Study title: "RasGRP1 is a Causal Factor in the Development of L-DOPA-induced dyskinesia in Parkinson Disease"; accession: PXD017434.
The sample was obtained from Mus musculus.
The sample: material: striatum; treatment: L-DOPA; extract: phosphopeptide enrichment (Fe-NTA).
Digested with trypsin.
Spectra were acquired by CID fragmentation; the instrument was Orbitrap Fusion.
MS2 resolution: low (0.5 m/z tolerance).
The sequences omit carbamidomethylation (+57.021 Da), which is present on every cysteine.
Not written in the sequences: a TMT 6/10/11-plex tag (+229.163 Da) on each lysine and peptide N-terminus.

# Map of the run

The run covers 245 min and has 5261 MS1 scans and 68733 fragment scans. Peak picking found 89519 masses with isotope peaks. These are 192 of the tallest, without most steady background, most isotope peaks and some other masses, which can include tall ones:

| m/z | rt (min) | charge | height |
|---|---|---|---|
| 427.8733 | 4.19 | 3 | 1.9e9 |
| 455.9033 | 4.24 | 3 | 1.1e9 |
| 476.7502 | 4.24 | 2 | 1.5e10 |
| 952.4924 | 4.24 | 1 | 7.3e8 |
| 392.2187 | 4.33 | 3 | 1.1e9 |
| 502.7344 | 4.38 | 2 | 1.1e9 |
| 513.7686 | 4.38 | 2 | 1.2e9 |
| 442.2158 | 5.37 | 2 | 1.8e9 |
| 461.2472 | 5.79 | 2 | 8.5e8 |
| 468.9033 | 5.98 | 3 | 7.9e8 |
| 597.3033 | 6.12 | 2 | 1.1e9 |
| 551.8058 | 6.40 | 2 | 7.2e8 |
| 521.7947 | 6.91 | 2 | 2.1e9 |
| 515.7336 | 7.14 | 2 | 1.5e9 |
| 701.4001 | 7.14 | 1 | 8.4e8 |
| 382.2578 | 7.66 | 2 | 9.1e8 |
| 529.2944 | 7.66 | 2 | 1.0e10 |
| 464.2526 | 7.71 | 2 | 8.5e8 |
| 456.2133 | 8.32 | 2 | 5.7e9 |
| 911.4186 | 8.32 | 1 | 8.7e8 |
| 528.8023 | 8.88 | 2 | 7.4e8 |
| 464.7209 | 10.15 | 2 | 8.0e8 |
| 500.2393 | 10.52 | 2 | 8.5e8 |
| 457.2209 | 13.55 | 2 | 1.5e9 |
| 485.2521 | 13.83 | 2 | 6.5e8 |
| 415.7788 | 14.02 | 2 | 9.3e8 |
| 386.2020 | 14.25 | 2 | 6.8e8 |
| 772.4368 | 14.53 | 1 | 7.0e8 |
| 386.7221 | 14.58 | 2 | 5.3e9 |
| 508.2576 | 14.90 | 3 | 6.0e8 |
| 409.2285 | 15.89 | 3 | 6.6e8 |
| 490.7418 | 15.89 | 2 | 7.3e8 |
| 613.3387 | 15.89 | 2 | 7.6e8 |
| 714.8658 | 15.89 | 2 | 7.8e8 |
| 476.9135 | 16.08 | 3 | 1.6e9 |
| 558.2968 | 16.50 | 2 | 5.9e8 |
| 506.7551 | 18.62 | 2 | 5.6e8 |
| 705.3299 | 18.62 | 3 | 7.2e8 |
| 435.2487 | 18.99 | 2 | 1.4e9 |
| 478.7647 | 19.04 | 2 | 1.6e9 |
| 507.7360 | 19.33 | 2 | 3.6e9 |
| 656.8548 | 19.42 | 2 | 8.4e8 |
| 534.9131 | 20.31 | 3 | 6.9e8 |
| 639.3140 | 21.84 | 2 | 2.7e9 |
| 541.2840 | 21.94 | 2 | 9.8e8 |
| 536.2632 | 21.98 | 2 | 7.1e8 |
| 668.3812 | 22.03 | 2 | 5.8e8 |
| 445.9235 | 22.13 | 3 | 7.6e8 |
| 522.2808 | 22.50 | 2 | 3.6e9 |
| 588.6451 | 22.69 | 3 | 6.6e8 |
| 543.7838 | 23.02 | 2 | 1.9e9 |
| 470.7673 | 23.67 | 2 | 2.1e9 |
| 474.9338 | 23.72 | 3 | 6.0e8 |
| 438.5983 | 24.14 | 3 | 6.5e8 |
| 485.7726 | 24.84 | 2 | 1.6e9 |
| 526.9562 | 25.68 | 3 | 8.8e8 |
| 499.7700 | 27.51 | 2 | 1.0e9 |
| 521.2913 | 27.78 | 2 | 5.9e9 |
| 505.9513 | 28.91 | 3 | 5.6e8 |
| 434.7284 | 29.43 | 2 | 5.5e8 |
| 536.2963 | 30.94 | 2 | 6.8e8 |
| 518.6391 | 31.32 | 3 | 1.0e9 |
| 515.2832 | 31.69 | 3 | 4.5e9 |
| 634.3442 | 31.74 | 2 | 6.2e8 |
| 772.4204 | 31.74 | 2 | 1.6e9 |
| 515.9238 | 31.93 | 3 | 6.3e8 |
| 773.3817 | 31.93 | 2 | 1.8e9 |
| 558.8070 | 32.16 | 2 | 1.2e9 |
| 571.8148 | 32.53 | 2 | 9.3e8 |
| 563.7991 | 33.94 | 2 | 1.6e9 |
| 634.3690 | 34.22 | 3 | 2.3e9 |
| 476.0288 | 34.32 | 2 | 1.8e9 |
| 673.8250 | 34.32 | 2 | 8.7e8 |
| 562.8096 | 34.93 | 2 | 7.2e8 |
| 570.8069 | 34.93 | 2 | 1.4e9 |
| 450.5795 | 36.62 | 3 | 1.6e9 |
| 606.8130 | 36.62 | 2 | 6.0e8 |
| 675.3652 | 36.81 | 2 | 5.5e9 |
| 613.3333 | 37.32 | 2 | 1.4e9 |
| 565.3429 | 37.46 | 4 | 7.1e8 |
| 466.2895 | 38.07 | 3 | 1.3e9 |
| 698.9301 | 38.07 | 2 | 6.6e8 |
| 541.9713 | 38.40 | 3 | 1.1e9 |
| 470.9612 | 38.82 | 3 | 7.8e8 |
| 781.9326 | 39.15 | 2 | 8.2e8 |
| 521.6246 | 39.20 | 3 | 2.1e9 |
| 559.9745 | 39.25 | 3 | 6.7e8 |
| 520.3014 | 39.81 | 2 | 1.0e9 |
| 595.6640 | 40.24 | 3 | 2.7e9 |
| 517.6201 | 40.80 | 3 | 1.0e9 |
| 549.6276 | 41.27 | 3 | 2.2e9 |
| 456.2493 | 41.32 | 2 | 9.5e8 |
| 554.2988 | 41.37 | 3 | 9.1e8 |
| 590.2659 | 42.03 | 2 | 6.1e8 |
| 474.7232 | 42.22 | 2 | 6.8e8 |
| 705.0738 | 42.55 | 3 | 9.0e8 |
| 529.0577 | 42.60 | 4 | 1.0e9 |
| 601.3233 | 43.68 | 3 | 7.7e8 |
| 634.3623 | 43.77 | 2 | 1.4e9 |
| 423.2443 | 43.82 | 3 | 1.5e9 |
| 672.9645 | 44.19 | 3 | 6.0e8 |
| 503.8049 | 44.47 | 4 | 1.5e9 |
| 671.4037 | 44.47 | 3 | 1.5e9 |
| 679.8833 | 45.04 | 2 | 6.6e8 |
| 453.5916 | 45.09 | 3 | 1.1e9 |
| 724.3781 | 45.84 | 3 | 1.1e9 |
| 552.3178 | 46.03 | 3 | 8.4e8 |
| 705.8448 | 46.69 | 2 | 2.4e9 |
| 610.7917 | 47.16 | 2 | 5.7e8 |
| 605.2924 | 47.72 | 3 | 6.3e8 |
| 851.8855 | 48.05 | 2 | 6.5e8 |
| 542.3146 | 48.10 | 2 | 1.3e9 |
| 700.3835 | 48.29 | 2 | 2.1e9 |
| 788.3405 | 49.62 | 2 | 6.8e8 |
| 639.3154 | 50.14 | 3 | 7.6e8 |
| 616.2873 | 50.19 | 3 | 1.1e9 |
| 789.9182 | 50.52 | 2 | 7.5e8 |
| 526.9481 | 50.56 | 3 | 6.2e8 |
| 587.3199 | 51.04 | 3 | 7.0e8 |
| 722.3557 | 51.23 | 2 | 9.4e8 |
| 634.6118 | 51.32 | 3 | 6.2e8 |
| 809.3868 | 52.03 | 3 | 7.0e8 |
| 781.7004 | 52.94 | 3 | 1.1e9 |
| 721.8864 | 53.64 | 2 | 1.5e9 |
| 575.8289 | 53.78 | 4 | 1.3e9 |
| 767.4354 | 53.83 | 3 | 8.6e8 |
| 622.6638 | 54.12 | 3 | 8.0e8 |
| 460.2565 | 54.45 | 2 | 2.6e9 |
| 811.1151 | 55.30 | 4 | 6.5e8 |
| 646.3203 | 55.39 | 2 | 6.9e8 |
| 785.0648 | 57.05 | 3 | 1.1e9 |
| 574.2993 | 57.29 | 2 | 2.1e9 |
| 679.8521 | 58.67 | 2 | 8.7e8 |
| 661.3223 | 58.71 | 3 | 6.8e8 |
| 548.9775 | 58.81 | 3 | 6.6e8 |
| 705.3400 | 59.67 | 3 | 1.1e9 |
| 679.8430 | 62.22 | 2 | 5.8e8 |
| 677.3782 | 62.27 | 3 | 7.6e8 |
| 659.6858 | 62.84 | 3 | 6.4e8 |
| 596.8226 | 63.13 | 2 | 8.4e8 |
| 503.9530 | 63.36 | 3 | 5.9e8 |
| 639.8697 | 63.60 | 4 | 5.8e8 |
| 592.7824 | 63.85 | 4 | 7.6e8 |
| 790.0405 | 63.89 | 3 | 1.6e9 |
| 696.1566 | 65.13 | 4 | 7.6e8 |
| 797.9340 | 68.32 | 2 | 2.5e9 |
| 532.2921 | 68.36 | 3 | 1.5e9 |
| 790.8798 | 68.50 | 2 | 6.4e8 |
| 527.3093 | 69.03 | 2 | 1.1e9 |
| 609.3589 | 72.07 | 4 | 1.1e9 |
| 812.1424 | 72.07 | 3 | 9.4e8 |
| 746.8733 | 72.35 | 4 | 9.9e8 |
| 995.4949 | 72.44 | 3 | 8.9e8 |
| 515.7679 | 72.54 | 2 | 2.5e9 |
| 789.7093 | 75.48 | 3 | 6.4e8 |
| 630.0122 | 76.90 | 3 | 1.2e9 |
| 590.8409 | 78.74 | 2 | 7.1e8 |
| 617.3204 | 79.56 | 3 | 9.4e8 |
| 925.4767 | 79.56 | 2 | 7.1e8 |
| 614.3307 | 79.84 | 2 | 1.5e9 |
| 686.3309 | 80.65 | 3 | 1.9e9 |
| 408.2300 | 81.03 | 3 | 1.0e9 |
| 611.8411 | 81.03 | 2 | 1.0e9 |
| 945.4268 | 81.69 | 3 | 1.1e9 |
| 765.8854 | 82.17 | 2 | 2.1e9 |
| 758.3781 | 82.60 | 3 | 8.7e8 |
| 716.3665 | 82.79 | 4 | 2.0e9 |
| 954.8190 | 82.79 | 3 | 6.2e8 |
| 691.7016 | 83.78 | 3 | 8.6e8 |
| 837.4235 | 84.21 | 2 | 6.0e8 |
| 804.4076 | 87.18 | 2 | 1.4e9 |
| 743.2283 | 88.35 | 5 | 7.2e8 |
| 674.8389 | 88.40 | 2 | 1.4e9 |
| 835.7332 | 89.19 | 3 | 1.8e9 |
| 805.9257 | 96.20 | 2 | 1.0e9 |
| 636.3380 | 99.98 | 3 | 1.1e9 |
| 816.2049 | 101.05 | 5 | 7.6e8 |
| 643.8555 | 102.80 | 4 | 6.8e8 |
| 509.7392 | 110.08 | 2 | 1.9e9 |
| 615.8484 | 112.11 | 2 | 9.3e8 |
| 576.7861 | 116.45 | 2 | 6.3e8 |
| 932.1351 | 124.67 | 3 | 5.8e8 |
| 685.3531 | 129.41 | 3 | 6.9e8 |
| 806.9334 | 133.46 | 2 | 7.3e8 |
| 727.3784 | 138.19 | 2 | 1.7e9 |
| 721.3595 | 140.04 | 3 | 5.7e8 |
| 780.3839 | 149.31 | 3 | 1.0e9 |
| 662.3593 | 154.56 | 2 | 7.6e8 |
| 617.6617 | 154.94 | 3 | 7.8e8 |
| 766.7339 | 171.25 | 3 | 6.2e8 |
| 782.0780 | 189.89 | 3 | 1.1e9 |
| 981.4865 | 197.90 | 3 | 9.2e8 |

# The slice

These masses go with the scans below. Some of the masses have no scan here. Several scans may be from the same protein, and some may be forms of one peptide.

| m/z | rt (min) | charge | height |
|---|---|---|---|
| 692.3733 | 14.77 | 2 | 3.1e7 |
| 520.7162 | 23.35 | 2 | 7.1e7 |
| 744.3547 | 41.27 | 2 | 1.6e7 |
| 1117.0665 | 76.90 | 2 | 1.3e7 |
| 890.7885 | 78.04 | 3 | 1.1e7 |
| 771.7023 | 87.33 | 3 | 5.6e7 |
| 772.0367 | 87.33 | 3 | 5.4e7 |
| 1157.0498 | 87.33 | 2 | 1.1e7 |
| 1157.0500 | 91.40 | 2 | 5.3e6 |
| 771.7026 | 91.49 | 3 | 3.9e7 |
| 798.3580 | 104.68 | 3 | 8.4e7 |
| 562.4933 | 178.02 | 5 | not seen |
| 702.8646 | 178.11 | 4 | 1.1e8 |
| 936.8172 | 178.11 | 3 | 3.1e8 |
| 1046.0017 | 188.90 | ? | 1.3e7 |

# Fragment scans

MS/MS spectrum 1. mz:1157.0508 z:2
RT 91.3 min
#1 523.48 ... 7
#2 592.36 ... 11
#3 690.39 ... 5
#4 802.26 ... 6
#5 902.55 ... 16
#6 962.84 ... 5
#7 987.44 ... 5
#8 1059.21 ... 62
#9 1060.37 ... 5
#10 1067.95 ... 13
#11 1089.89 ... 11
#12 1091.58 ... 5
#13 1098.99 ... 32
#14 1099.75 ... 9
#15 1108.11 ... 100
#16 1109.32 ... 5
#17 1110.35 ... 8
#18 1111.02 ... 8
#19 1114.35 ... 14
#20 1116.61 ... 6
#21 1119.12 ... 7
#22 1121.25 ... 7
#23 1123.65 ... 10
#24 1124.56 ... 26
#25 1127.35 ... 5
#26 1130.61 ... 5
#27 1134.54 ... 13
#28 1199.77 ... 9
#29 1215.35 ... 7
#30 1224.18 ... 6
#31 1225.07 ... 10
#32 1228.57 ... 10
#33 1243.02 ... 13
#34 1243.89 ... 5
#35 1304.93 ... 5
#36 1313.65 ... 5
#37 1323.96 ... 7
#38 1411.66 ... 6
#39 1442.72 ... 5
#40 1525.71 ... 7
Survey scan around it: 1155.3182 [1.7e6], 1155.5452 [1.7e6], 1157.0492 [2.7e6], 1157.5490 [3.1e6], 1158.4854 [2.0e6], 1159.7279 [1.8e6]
Fragment annotation: y(7) 902.55; y(9) +PD 1114.35; y(10) +N 1228.57; y(13) +PSL 1525.71; b(4)-H3PO4 690.39; b(7)-H3PO4 987.44; b(10)-H3PO4 1313.65; p-H3PO4^2+ 1108.11
Best candidate: SHS(ph)S(ph)PSLNPDASPVTAK (0.50) or S(ph)HSS(ph)PSLNPDASPVTAK (0.30)
The fragments leave the site open.

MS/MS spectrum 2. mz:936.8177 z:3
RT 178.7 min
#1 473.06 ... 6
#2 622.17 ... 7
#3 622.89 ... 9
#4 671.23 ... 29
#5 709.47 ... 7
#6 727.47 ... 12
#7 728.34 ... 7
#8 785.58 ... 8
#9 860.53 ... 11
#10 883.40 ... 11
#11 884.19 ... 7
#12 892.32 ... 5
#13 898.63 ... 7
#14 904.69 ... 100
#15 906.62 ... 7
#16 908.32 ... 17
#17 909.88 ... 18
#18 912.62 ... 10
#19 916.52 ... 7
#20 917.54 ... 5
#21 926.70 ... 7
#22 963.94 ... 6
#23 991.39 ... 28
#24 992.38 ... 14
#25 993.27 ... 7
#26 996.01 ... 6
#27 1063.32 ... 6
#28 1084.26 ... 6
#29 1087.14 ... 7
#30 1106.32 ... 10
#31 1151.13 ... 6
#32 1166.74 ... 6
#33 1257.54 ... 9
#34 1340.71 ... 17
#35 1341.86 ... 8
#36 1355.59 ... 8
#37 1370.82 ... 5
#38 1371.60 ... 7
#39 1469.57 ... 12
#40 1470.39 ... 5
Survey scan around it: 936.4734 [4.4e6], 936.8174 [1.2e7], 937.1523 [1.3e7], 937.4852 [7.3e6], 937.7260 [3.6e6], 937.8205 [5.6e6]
Fragment annotation: y(4) 709.47; y(7) +PNA 991.39; y(10) +PHD 1340.71; y(11)^2+ +I 727.47; y(15)^2+ 963.94; b(6) 883.40; b(10) 1355.59; b(14)^2+ 909.88; b(11)-H3PO4 1370.82; b(14)-H3PO4^2+ 860.53; y(10)^2+ or b(5)-H3PO4 671.23; y(7) 13C 992.38; y(10) 13C 1341.86
Best candidate: IGS(ph)TTNPFLDIPHDPNAAVYK (0.40) or IGST(ph)TNPFLDIPHDPNAAVYK (0.25) or IGSTT(ph)NPFLDIPHDPNAAVYK (0.25)
The fragments leave the site open.

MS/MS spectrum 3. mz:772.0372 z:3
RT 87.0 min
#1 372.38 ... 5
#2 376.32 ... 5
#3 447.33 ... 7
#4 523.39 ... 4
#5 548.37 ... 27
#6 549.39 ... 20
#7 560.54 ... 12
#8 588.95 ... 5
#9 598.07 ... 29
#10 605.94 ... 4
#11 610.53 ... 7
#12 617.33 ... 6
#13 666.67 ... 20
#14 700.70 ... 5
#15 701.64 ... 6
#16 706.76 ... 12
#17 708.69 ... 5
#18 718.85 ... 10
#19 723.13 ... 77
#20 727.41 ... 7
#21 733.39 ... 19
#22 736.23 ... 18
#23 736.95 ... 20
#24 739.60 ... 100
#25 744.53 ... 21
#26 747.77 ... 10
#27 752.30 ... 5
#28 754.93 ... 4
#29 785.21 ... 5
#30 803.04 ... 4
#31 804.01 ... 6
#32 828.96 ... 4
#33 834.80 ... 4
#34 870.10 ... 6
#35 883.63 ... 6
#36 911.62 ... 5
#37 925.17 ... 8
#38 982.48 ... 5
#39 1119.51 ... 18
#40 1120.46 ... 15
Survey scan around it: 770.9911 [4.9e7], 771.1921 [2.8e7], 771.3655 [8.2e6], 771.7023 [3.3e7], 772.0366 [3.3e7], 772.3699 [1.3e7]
Fragment annotation: y(1) +K 376.32; y(2) +A 447.33; y(3) +T 548.37; y(5) +PV 744.53; y(6) +S(ph) 911.62; y(7) +A 982.48; y(9)^2+ +PD 598.07; b(8) 1119.51; b(8)^2+ 560.54; b(14)^2+ 883.63; y(5)-NH3 727.41; y(9)-H2O^2+ 588.95; y(10)-H3PO4^2+ 605.94; b(3)-H2O 523.39; b(10)-H3PO4^2+ 617.33; b(12)-H3PO4^2+ 736.23; b(14)-H3PO4^2+ 834.80; b(10)^2+ or y(16)^3+ 666.67; b(8) 13C 1120.46
Best candidate: SHSS(ph)PSLNPDAS(ph)PVTAK isolated at M+1 (0.50) or SHS(ph)SPSLNPDAS(ph)PVTAK isolated at M+1 (0.20) or S(ph)HSSPSLNPDAS(ph)PVTAK isolated at M+1 (0.20) or SHSSPS(ph)LNPDAS(ph)PVTAK isolated at M+1 (0.10)
The fragments leave the site open.

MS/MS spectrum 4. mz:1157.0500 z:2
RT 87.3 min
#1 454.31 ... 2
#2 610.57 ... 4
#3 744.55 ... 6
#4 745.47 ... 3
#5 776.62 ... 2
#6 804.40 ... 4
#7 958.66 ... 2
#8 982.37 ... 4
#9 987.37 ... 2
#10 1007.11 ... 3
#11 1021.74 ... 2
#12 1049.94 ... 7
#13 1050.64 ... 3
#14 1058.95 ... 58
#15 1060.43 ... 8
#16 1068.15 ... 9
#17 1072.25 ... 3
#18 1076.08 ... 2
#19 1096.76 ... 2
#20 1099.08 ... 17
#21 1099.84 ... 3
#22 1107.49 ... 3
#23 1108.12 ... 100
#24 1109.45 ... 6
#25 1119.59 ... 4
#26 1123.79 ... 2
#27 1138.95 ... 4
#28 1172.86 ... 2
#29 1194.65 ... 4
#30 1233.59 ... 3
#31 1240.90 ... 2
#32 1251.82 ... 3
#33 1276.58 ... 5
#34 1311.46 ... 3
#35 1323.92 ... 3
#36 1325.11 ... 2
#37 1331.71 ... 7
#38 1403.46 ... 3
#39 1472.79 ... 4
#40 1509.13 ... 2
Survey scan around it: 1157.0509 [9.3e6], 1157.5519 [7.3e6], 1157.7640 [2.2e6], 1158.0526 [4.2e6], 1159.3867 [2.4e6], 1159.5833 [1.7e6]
Fragment annotation: y(5) 744.55; y(9) 1194.65; b(2) +SH 454.31; b(8) 1119.59; b(10) +PD 1331.71; y(9)-H3PO4 1096.76; y(11)-H3PO4 1323.92; b(7)-H2O 987.37; b(10)-H3PO4 1233.59; p-H3PO4^2+ 1108.12; y(5) 13C 745.47; y(11)-H3PO4 13C 1325.11
Best candidate: SHSS(ph)PSLNPDAS(ph)PVTAK (0.65) or SHS(ph)SPSLNPDAS(ph)PVTAK (0.15) or SHSSPS(ph)LNPDAS(ph)PVTAK (0.05)
The fragments leave the site open.

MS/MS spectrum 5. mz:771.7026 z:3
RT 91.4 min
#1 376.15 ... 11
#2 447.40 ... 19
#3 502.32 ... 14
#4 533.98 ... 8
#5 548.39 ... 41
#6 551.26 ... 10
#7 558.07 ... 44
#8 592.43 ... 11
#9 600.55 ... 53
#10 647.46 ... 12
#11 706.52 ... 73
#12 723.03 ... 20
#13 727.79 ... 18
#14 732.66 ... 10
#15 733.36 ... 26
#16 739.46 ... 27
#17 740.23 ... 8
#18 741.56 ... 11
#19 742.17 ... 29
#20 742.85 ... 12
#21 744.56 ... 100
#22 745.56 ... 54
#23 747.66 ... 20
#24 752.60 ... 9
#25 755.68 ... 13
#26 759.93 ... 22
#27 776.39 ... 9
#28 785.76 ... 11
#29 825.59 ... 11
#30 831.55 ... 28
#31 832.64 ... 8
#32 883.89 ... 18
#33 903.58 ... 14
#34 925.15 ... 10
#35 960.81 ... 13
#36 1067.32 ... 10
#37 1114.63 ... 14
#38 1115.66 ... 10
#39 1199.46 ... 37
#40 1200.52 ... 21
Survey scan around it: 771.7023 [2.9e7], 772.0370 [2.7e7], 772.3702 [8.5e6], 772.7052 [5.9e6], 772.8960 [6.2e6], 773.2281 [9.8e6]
Fragment annotation: y(2) +AK 447.40; y(3) +T 548.39; y(4) +V 647.46; y(5) +P 744.56; y(6) +S 831.55; y(9) +PDA 1114.63; y(9)^2+ 558.07; b(8) 1199.46; b(8)^2+ 600.55; b(10)^2+ +PD 706.52; b(11)^2+ +A 742.17; b(12)^2+ +S 785.76; b(8)-H3PO4^2+ 551.26; b(12)-H2O^2+ 776.39; b(15)-H2O^2+ 925.15; p-H3PO4^3+ 739.46; y(5) 13C 745.56; y(6) 13C 832.64; y(9) 13C 1115.66; b(8) 13C 1200.52
Best candidate: SHSS(ph)PS(ph)LNPDASPVTAK (0.35) or SHS(ph)S(ph)PSLNPDASPVTAK (0.35) or S(ph)HSS(ph)PSLNPDASPVTAK (0.10) or SHS(ph)SPS(ph)LNPDASPVTAK (0.10)
The fragments leave the site open.

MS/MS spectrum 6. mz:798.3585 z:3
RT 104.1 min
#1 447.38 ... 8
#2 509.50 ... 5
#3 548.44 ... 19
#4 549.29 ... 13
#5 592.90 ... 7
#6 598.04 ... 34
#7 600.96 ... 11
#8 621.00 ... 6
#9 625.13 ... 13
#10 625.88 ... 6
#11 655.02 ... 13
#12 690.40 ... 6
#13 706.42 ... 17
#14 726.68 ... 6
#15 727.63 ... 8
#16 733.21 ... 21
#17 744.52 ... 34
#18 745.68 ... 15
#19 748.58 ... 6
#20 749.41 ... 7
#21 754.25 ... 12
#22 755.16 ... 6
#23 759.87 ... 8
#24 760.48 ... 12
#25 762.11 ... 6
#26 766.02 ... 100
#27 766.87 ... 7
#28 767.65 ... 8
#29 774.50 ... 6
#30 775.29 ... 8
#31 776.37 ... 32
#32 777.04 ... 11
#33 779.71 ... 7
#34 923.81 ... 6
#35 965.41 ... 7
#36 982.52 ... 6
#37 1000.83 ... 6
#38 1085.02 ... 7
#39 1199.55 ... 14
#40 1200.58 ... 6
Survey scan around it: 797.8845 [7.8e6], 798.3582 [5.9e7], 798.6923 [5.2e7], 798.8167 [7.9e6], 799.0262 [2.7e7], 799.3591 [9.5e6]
Fragment annotation: y(2) +AK 447.38; y(3) +T 548.44; y(5) +PV 744.52; y(7) +AS(ph) 982.52; y(9)^2+ +PD 598.04; y(10)^2+ +N 655.02; b(8) 1199.55; b(10)^2+ +PD 706.42; b(4)-H3PO4 690.40; b(12)-H3PO4^2+ 776.37; p-H3PO4^3+ 766.02; y(5) 13C 745.68; b(8) 13C 1200.58
Best candidate: SHS(ph)S(ph)PSLNPDAS(ph)PVTAK (0.40) or S(ph)HSS(ph)PSLNPDAS(ph)PVTAK (0.35) or SHSS(ph)PS(ph)LNPDAS(ph)PVTAK (0.05) or S(ph)HS(ph)SPSLNPDAS(ph)PVTAK (0.05)
The fragments leave the site open.

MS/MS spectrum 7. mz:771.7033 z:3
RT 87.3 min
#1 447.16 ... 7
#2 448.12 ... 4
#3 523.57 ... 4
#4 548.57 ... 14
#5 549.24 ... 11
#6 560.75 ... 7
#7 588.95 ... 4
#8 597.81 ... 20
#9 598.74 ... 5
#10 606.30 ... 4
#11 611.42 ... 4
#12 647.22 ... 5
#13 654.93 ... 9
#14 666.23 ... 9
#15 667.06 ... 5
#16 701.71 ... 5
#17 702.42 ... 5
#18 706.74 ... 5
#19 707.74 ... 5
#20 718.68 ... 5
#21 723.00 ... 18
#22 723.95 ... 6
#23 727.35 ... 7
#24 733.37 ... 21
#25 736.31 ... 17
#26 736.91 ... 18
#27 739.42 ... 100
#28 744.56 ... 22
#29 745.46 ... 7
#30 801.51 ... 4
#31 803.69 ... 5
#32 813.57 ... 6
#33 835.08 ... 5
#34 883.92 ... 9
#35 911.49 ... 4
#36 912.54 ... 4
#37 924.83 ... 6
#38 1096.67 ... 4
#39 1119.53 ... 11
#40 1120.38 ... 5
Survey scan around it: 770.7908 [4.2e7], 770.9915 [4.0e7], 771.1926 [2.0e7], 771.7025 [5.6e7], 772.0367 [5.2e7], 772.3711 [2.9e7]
Fragment annotation: y(3) +TAK 548.57; y(5) +PV 744.56; y(6) +S(ph) 911.49; y(9)^2+ +PDA 597.81; y(10)^2+ +N 654.93; y(13)^2+ +PSL 803.69; b(8) 1119.53; b(10)^2+ +PD 666.23; y(6)-H3PO4 813.57; y(9)-H3PO4 1096.67; b(12)-H3PO4^2+ 736.31; y(8)^2+ or y(9)-H3PO4^2+ 549.24; p-H3PO4^3+ 739.42; y(5) 13C 745.46; b(8) 13C 1120.38
Best candidate: SHSS(ph)PSLNPDAS(ph)PVTAK (0.60) or SHS(ph)SPSLNPDAS(ph)PVTAK (0.15) or S(ph)HSSPSLNPDAS(ph)PVTAK (0.10) or SHSSPS(ph)LNPDAS(ph)PVTAK (0.10)
The fragments leave the site open.

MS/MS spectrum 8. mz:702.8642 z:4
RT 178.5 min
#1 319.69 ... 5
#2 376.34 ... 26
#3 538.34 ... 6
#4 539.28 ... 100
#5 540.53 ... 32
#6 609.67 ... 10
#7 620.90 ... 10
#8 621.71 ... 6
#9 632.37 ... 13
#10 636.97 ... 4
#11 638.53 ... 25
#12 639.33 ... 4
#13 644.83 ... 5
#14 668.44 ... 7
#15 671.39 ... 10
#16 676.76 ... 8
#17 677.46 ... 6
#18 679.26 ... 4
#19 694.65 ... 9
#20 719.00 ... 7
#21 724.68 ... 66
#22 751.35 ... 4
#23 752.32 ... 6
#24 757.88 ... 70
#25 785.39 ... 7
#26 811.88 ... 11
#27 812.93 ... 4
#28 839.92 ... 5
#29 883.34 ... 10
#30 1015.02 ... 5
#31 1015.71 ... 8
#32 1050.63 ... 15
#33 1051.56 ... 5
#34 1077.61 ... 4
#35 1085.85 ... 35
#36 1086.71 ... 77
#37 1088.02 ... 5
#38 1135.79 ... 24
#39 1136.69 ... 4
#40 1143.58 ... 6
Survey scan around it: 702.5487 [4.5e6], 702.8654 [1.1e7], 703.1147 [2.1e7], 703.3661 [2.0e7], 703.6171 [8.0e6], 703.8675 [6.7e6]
Fragment annotation: y(1) +K 376.34; y(3) +VY 638.53; y(3)^2+ 319.69; b(4) 668.44; b(6) +TN 883.34; b(9)^2+ +PFL 620.90; b(16)^2+ 1015.02; b(17)^2+ +A 1050.63; b(18)^2+ +A 1085.85; b(19)^2+ +V 1135.79; b(5)-H2O 751.35; y(2) or a(3) 539.28
Best candidate: IGS(ph)TTNPFLDIPHDPNAAVYK (0.50) or IGST(ph)TNPFLDIPHDPNAAVYK (0.25) or IGSTT(ph)NPFLDIPHDPNAAVYK (0.10)
The fragments leave the site open.

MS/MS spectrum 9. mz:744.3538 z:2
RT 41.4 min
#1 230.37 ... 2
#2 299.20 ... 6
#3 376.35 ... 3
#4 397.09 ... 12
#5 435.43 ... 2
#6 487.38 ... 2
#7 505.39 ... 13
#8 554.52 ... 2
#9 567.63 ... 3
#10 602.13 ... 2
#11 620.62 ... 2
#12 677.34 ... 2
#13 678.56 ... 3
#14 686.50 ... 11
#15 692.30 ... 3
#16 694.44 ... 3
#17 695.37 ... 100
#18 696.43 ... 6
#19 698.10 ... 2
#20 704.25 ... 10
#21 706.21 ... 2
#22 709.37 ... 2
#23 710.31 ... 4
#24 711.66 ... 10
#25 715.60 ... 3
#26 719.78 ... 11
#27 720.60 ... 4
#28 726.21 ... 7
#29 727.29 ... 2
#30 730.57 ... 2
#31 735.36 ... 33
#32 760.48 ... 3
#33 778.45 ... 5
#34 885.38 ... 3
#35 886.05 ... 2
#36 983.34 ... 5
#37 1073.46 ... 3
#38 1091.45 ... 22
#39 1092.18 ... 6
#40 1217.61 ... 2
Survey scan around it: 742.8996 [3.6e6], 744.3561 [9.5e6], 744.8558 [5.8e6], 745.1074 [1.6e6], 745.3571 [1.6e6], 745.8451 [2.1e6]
Fragment annotation: y(1) +K 376.35; y(2) +E 505.39; y(5) +GTD 778.45; y(8) +PSE 1091.45; b(1) +S(ph) 397.09; b(4) +PSE 710.31; b(7) +GTD 983.34; y(4)-NH3 704.25; y(5)-H2O 760.48; y(8)-H2O 1073.46; b(4)-H2O 692.30; b(7)-H3PO4 885.38; p-H3PO4^2+ 695.37; p-H2O^2+ 735.36
Best candidate: S(ph)PSEGTDEK (0.98)

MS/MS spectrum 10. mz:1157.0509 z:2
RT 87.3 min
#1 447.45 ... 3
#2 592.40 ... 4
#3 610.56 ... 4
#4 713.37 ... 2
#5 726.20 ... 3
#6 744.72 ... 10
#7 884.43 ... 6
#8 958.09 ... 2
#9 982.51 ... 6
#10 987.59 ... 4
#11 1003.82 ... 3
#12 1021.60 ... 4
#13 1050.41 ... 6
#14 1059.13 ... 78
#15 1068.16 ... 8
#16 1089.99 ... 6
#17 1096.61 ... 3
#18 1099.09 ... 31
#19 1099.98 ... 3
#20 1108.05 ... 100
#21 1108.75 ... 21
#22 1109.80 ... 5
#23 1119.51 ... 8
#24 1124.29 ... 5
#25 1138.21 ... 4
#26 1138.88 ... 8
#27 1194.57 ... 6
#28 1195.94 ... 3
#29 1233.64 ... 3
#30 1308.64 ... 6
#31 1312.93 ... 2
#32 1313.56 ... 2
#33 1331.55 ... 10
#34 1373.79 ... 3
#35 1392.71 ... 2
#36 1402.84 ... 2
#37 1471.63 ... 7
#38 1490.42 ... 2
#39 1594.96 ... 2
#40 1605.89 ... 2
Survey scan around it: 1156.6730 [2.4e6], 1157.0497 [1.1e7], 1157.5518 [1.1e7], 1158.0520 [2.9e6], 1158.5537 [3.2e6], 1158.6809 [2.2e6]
Fragment annotation: y(2) +AK 447.45; y(5) +PVT 744.72; y(7) +AS(ph) 982.51; y(9) +PD 1194.57; y(10) +N 1308.64; y(13) +PSL 1605.89; b(8) 1119.51; b(10) +PD 1331.55; y(7)-H3PO4 884.43; y(9)-H3PO4 1096.61; b(7)-H2O 987.59; b(8)-H3PO4 1021.60; b(10)-H3PO4 1233.64; b(10)-H2O 1313.56; b(12)-H3PO4 1471.63; p-H3PO4^2+ 1108.05
Best candidate: SHSS(ph)PSLNPDAS(ph)PVTAK (0.40) or SHS(ph)SPSLNPDAS(ph)PVTAK (0.25) or S(ph)HSSPSLNPDAS(ph)PVTAK (0.20)
The fragments leave the site open.

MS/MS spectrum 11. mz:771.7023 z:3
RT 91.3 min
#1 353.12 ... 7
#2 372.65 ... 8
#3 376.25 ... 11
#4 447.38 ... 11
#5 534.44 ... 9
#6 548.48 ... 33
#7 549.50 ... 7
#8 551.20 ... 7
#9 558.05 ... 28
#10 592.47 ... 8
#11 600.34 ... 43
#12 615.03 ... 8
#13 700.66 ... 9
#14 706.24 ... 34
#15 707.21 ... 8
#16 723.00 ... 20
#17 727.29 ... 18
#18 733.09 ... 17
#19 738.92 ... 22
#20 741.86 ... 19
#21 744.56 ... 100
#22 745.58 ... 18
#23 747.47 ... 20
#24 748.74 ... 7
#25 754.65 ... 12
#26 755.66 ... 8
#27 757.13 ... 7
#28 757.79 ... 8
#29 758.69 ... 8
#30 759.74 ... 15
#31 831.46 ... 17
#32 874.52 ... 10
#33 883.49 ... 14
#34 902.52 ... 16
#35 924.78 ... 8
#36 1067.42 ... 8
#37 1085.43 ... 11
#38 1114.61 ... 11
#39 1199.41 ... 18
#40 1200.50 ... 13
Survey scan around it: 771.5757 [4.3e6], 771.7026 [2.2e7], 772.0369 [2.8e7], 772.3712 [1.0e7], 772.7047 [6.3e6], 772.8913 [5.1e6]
Fragment annotation: y(1) +K 376.25; y(2) +A 447.38; y(3) +T 548.48; y(5) +PV 744.56; y(5)^2+ 372.65; y(6) +S 831.46; y(7) +A 902.52; y(9) +PD 1114.61; y(9)^2+ 558.05; y(10)^2+ +N 615.03; b(7) 1085.43; b(8) +N 1199.41; b(8)^2+ 600.34; b(10)^2+ +PD 706.24; b(11)^2+ +A 741.86; b(14)^2+ +SPV 883.49; y(13)-H2O^2+ 754.65; b(7)-H2O 1067.42; b(8)-H3PO4^2+ 551.20; b(15)-H2O^2+ 924.78; b(2) or b(7)-H2O^2+ 534.44; b(14)-H2O^2+ or b(6)-H3PO4 874.52; y(3) 13C 549.50; y(5) 13C 745.58; b(8) 13C 1200.50
Best candidate: S(ph)HSS(ph)PSLNPDASPVTAK (0.30) or SHS(ph)S(ph)PSLNPDASPVTAK (0.30) or SHSS(ph)PS(ph)LNPDASPVTAK (0.15) or S(ph)HS(ph)SPSLNPDASPVTAK (0.05)
The fragments leave the site open.

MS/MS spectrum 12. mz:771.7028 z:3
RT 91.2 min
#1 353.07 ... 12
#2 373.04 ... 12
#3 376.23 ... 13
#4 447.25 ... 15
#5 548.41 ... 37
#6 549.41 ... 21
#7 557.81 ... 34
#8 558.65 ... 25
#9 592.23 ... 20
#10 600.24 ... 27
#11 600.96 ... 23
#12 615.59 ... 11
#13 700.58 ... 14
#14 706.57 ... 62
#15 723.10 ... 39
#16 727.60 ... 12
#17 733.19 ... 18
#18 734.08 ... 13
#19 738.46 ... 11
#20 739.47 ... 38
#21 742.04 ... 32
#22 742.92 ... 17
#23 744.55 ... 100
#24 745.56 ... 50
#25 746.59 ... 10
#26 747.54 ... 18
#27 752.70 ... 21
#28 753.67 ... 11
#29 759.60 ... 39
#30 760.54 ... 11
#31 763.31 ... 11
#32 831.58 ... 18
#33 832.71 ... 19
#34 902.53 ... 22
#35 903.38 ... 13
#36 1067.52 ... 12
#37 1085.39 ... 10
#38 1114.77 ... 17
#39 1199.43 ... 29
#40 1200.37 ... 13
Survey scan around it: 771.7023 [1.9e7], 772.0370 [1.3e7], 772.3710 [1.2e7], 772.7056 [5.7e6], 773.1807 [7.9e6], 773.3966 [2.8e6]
Fragment annotation: y(1) +K 376.23; y(2) +A 447.25; y(3) +T 548.41; y(5) +PV 744.55; y(5)^2+ 373.04; y(6) +S 831.58; y(7) +A 902.53; y(9) +PD 1114.77; y(9)^2+ 557.81; y(13)^2+ 763.31; b(7) 1085.39; b(8) +N 1199.43; b(10)^2+ +PD 706.57; b(11)^2+ +A 742.04; y(5)-NH3 727.60; b(7)-H2O 1067.52; b(8)^2+ or b(9)-H3PO4^2+ 600.24; p-H3PO4^3+ 739.47; y(5) 13C 745.56; y(7) 13C 903.38; b(8) 13C 1200.37
Best candidate: SHS(ph)S(ph)PSLNPDASPVTAK (0.55) or S(ph)HSS(ph)PSLNPDASPVTAK (0.15) or SHSS(ph)PS(ph)LNPDASPVTAK (0.15)
The fragments leave the site open.

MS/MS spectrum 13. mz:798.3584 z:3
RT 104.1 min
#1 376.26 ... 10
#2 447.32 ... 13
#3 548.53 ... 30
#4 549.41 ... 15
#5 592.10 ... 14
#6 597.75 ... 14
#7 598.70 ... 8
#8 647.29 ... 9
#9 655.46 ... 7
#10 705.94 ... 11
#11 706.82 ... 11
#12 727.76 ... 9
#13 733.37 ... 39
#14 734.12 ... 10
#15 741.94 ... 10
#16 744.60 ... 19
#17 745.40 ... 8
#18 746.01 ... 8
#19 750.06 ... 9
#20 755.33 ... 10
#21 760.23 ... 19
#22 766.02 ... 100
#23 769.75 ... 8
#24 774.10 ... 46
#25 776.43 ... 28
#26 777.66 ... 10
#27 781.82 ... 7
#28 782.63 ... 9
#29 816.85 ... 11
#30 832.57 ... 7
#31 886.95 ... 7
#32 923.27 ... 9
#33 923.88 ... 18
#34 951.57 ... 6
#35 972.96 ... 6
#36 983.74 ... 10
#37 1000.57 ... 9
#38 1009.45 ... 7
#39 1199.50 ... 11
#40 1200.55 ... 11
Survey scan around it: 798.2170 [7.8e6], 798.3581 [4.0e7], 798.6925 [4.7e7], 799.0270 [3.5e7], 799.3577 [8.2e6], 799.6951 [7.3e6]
Fragment annotation: y(1) +K 376.26; y(2) +A 447.32; y(3) +T 548.53; y(4) +V 647.29; y(5) +P 744.60; y(9)^2+ 597.75; y(12)^2+ +SLN 755.33; y(14)^2+ +S(ph)P 886.95; b(8) 1199.50; b(11)^2+ +PDA 741.94; b(14)^2+ +S(ph)PV 923.27; b(16)^2+ +TA 1009.45; y(12)-H3PO4^2+ 705.94; y(12)-H2O^2+ 746.01; b(12)-H3PO4^2+ 776.43; b(16)-H2O^2+ 1000.57; a(4) 760.23; p-H3PO4^3+ 766.02; y(5) 13C 745.40
Best candidate: SHS(ph)S(ph)PSLNPDAS(ph)PVTAK (0.35) or SHSS(ph)PS(ph)LNPDAS(ph)PVTAK (0.30) or S(ph)HSS(ph)PSLNPDAS(ph)PVTAK (0.15) or SHS(ph)SPS(ph)LNPDAS(ph)PVTAK (0.10)
The fragments leave the site open.

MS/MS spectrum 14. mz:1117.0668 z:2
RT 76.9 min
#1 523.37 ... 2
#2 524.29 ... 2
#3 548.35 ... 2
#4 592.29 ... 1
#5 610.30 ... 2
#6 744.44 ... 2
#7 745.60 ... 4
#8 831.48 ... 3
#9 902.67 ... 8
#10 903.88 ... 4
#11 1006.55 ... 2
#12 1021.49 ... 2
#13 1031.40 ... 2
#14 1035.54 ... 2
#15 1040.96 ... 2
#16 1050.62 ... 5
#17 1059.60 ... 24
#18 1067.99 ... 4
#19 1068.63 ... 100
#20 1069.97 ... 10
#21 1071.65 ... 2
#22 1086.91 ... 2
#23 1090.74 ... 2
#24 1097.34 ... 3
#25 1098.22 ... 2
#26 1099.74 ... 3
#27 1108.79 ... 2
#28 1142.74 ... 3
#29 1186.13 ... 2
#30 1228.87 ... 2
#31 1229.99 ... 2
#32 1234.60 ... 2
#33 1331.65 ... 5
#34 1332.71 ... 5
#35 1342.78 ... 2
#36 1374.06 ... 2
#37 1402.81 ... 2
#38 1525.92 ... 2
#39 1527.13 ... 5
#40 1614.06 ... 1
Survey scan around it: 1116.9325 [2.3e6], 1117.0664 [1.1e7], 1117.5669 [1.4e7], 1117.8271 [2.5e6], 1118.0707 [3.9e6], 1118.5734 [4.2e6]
Fragment annotation: y(6) 831.48; y(7) +A 902.67; y(10) +NPD 1228.87; b(10) 1331.65; b(3)-H2O 523.37; b(4)-H3PO4 610.30; b(8)-H3PO4 1021.49; b(10) 13C 1332.71
Best candidate: SHSS(ph)PSLNPDASPVTAK (0.55) or SHS(ph)SPSLNPDASPVTAK (0.15) or S(ph)HSSPSLNPDASPVTAK (0.10)
The fragments leave the site open.

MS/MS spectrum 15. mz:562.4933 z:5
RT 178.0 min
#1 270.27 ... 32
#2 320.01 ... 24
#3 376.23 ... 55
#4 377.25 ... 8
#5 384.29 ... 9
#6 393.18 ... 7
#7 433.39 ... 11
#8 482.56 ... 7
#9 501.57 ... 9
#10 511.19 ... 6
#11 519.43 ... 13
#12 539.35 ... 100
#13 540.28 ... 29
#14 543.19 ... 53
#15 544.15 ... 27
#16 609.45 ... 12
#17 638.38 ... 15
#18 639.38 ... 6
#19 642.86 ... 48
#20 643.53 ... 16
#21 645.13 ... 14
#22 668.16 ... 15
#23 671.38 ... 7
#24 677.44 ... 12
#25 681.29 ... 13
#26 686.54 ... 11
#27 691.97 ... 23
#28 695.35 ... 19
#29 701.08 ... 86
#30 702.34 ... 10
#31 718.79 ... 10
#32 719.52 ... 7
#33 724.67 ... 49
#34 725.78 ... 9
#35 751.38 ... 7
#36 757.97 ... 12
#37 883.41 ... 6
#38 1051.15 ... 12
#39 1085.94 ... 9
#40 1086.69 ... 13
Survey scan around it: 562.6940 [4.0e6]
Fragment annotation: y(1) +K 376.23; y(2) +Y 539.35; y(2)^2+ 270.27; y(3) +V 638.38; y(3)^2+ 320.01; y(15)^3+ 642.86; b(4) 668.16; b(6) +TN 883.41; b(18)^2+ 1085.94; b(5)-H3PO4 671.38; b(5)-H2O 751.38; b(6)-H3PO4^2+ 393.18; p-H3PO4^5+ 543.19; y(1) 13C 377.25; y(2) 13C 540.28; y(3) 13C 639.38
Best candidate: IGS(ph)TTNPFLDIPHDPNAAVYK (0.55) or IGST(ph)TNPFLDIPHDPNAAVYK (0.20) or IGSTT(ph)NPFLDIPHDPNAAVYK (0.10)
The fragments leave the site open.

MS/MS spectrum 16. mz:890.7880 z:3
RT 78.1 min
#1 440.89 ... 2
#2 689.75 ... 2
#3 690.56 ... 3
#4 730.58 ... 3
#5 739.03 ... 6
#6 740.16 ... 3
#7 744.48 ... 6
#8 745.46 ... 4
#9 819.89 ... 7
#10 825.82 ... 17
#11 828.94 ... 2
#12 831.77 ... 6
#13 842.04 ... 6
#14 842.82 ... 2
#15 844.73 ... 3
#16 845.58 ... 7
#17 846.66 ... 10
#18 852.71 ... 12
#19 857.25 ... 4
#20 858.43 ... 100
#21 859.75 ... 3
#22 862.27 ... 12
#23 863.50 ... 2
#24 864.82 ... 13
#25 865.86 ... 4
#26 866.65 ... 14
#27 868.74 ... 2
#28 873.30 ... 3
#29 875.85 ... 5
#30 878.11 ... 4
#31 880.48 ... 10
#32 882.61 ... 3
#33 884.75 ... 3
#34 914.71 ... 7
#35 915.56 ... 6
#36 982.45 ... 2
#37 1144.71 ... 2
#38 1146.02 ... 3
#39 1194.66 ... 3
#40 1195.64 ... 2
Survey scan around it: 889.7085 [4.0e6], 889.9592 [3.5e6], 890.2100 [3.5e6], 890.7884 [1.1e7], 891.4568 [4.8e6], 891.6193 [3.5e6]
Fragment annotation: y(5) 744.48; y(7) +AS(ph) 982.45; y(9) +PD 1194.66; b(12)-H3PO4^2+ 831.77; b(12)^2+ or b(4)-H2O 880.48; p-H3PO4^3+ 858.43; y(9) 13C 1195.64
Best candidate: KSHSS(ph)PSLNPDAS(ph)PVTAK (0.20) or KSHS(ph)SPSLNPDAS(ph)PVTAK (0.15) or KS(ph)HSSPSLNPDAS(ph)PVTAK (0.15) or KSHSSPS(ph)LNPDAS(ph)PVTAK (0.05)
The fragments leave the site open.

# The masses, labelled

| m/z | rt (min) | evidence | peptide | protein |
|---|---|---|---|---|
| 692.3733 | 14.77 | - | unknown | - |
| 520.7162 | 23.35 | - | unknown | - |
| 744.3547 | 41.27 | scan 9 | S(ph)PSEGTDEK | Psd3 |
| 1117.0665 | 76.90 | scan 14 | SHSS(ph)PSLNPDASPVTAK (site uncertain) | Psd3 |
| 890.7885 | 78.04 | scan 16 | KSHSS(ph)PSLNPDAS(ph)PVTAK (only a guess) | Psd3, if the peptide is right |
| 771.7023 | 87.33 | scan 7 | SHSS(ph)PSLNPDAS(ph)PVTAK (site uncertain) | Psd3 |
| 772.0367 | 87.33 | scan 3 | SHSS(ph)PSLNPDAS(ph)PVTAK isolated at M+1 (site uncertain) | Psd3 |
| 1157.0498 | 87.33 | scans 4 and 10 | SHSS(ph)PSLNPDAS(ph)PVTAK (site uncertain) | Psd3 |
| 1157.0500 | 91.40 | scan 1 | SHS(ph)S(ph)PSLNPDASPVTAK (uncertain) | Psd3, if the peptide is right |
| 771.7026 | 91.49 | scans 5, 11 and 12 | SHS(ph)S(ph)PSLNPDASPVTAK (site uncertain) | Psd3 |
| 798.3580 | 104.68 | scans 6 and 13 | SHS(ph)S(ph)PSLNPDAS(ph)PVTAK (site uncertain) | Psd3 |
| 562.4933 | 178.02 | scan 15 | IGS(ph)TTNPFLDIPHDPNAAVYK (site uncertain) | Psd3 |
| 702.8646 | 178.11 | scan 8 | IGS(ph)TTNPFLDIPHDPNAAVYK (site uncertain) | Psd3 |
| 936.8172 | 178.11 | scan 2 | IGS(ph)TTNPFLDIPHDPNAAVYK (site uncertain) | Psd3 |
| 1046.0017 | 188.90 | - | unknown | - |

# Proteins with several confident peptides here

- Scans 2, 3, 4, 5, 6, 7, 8, 9, 10, 11, 12, 13, 14 and 15: 3 peptides of PH and SEC7 domain-containing protein 3 (Psd3, Q2PFD7). These scans cover residues 737-745, 757-777 and 998-1014 of its 1037 residues. Scans 1 and 16 may belong here too.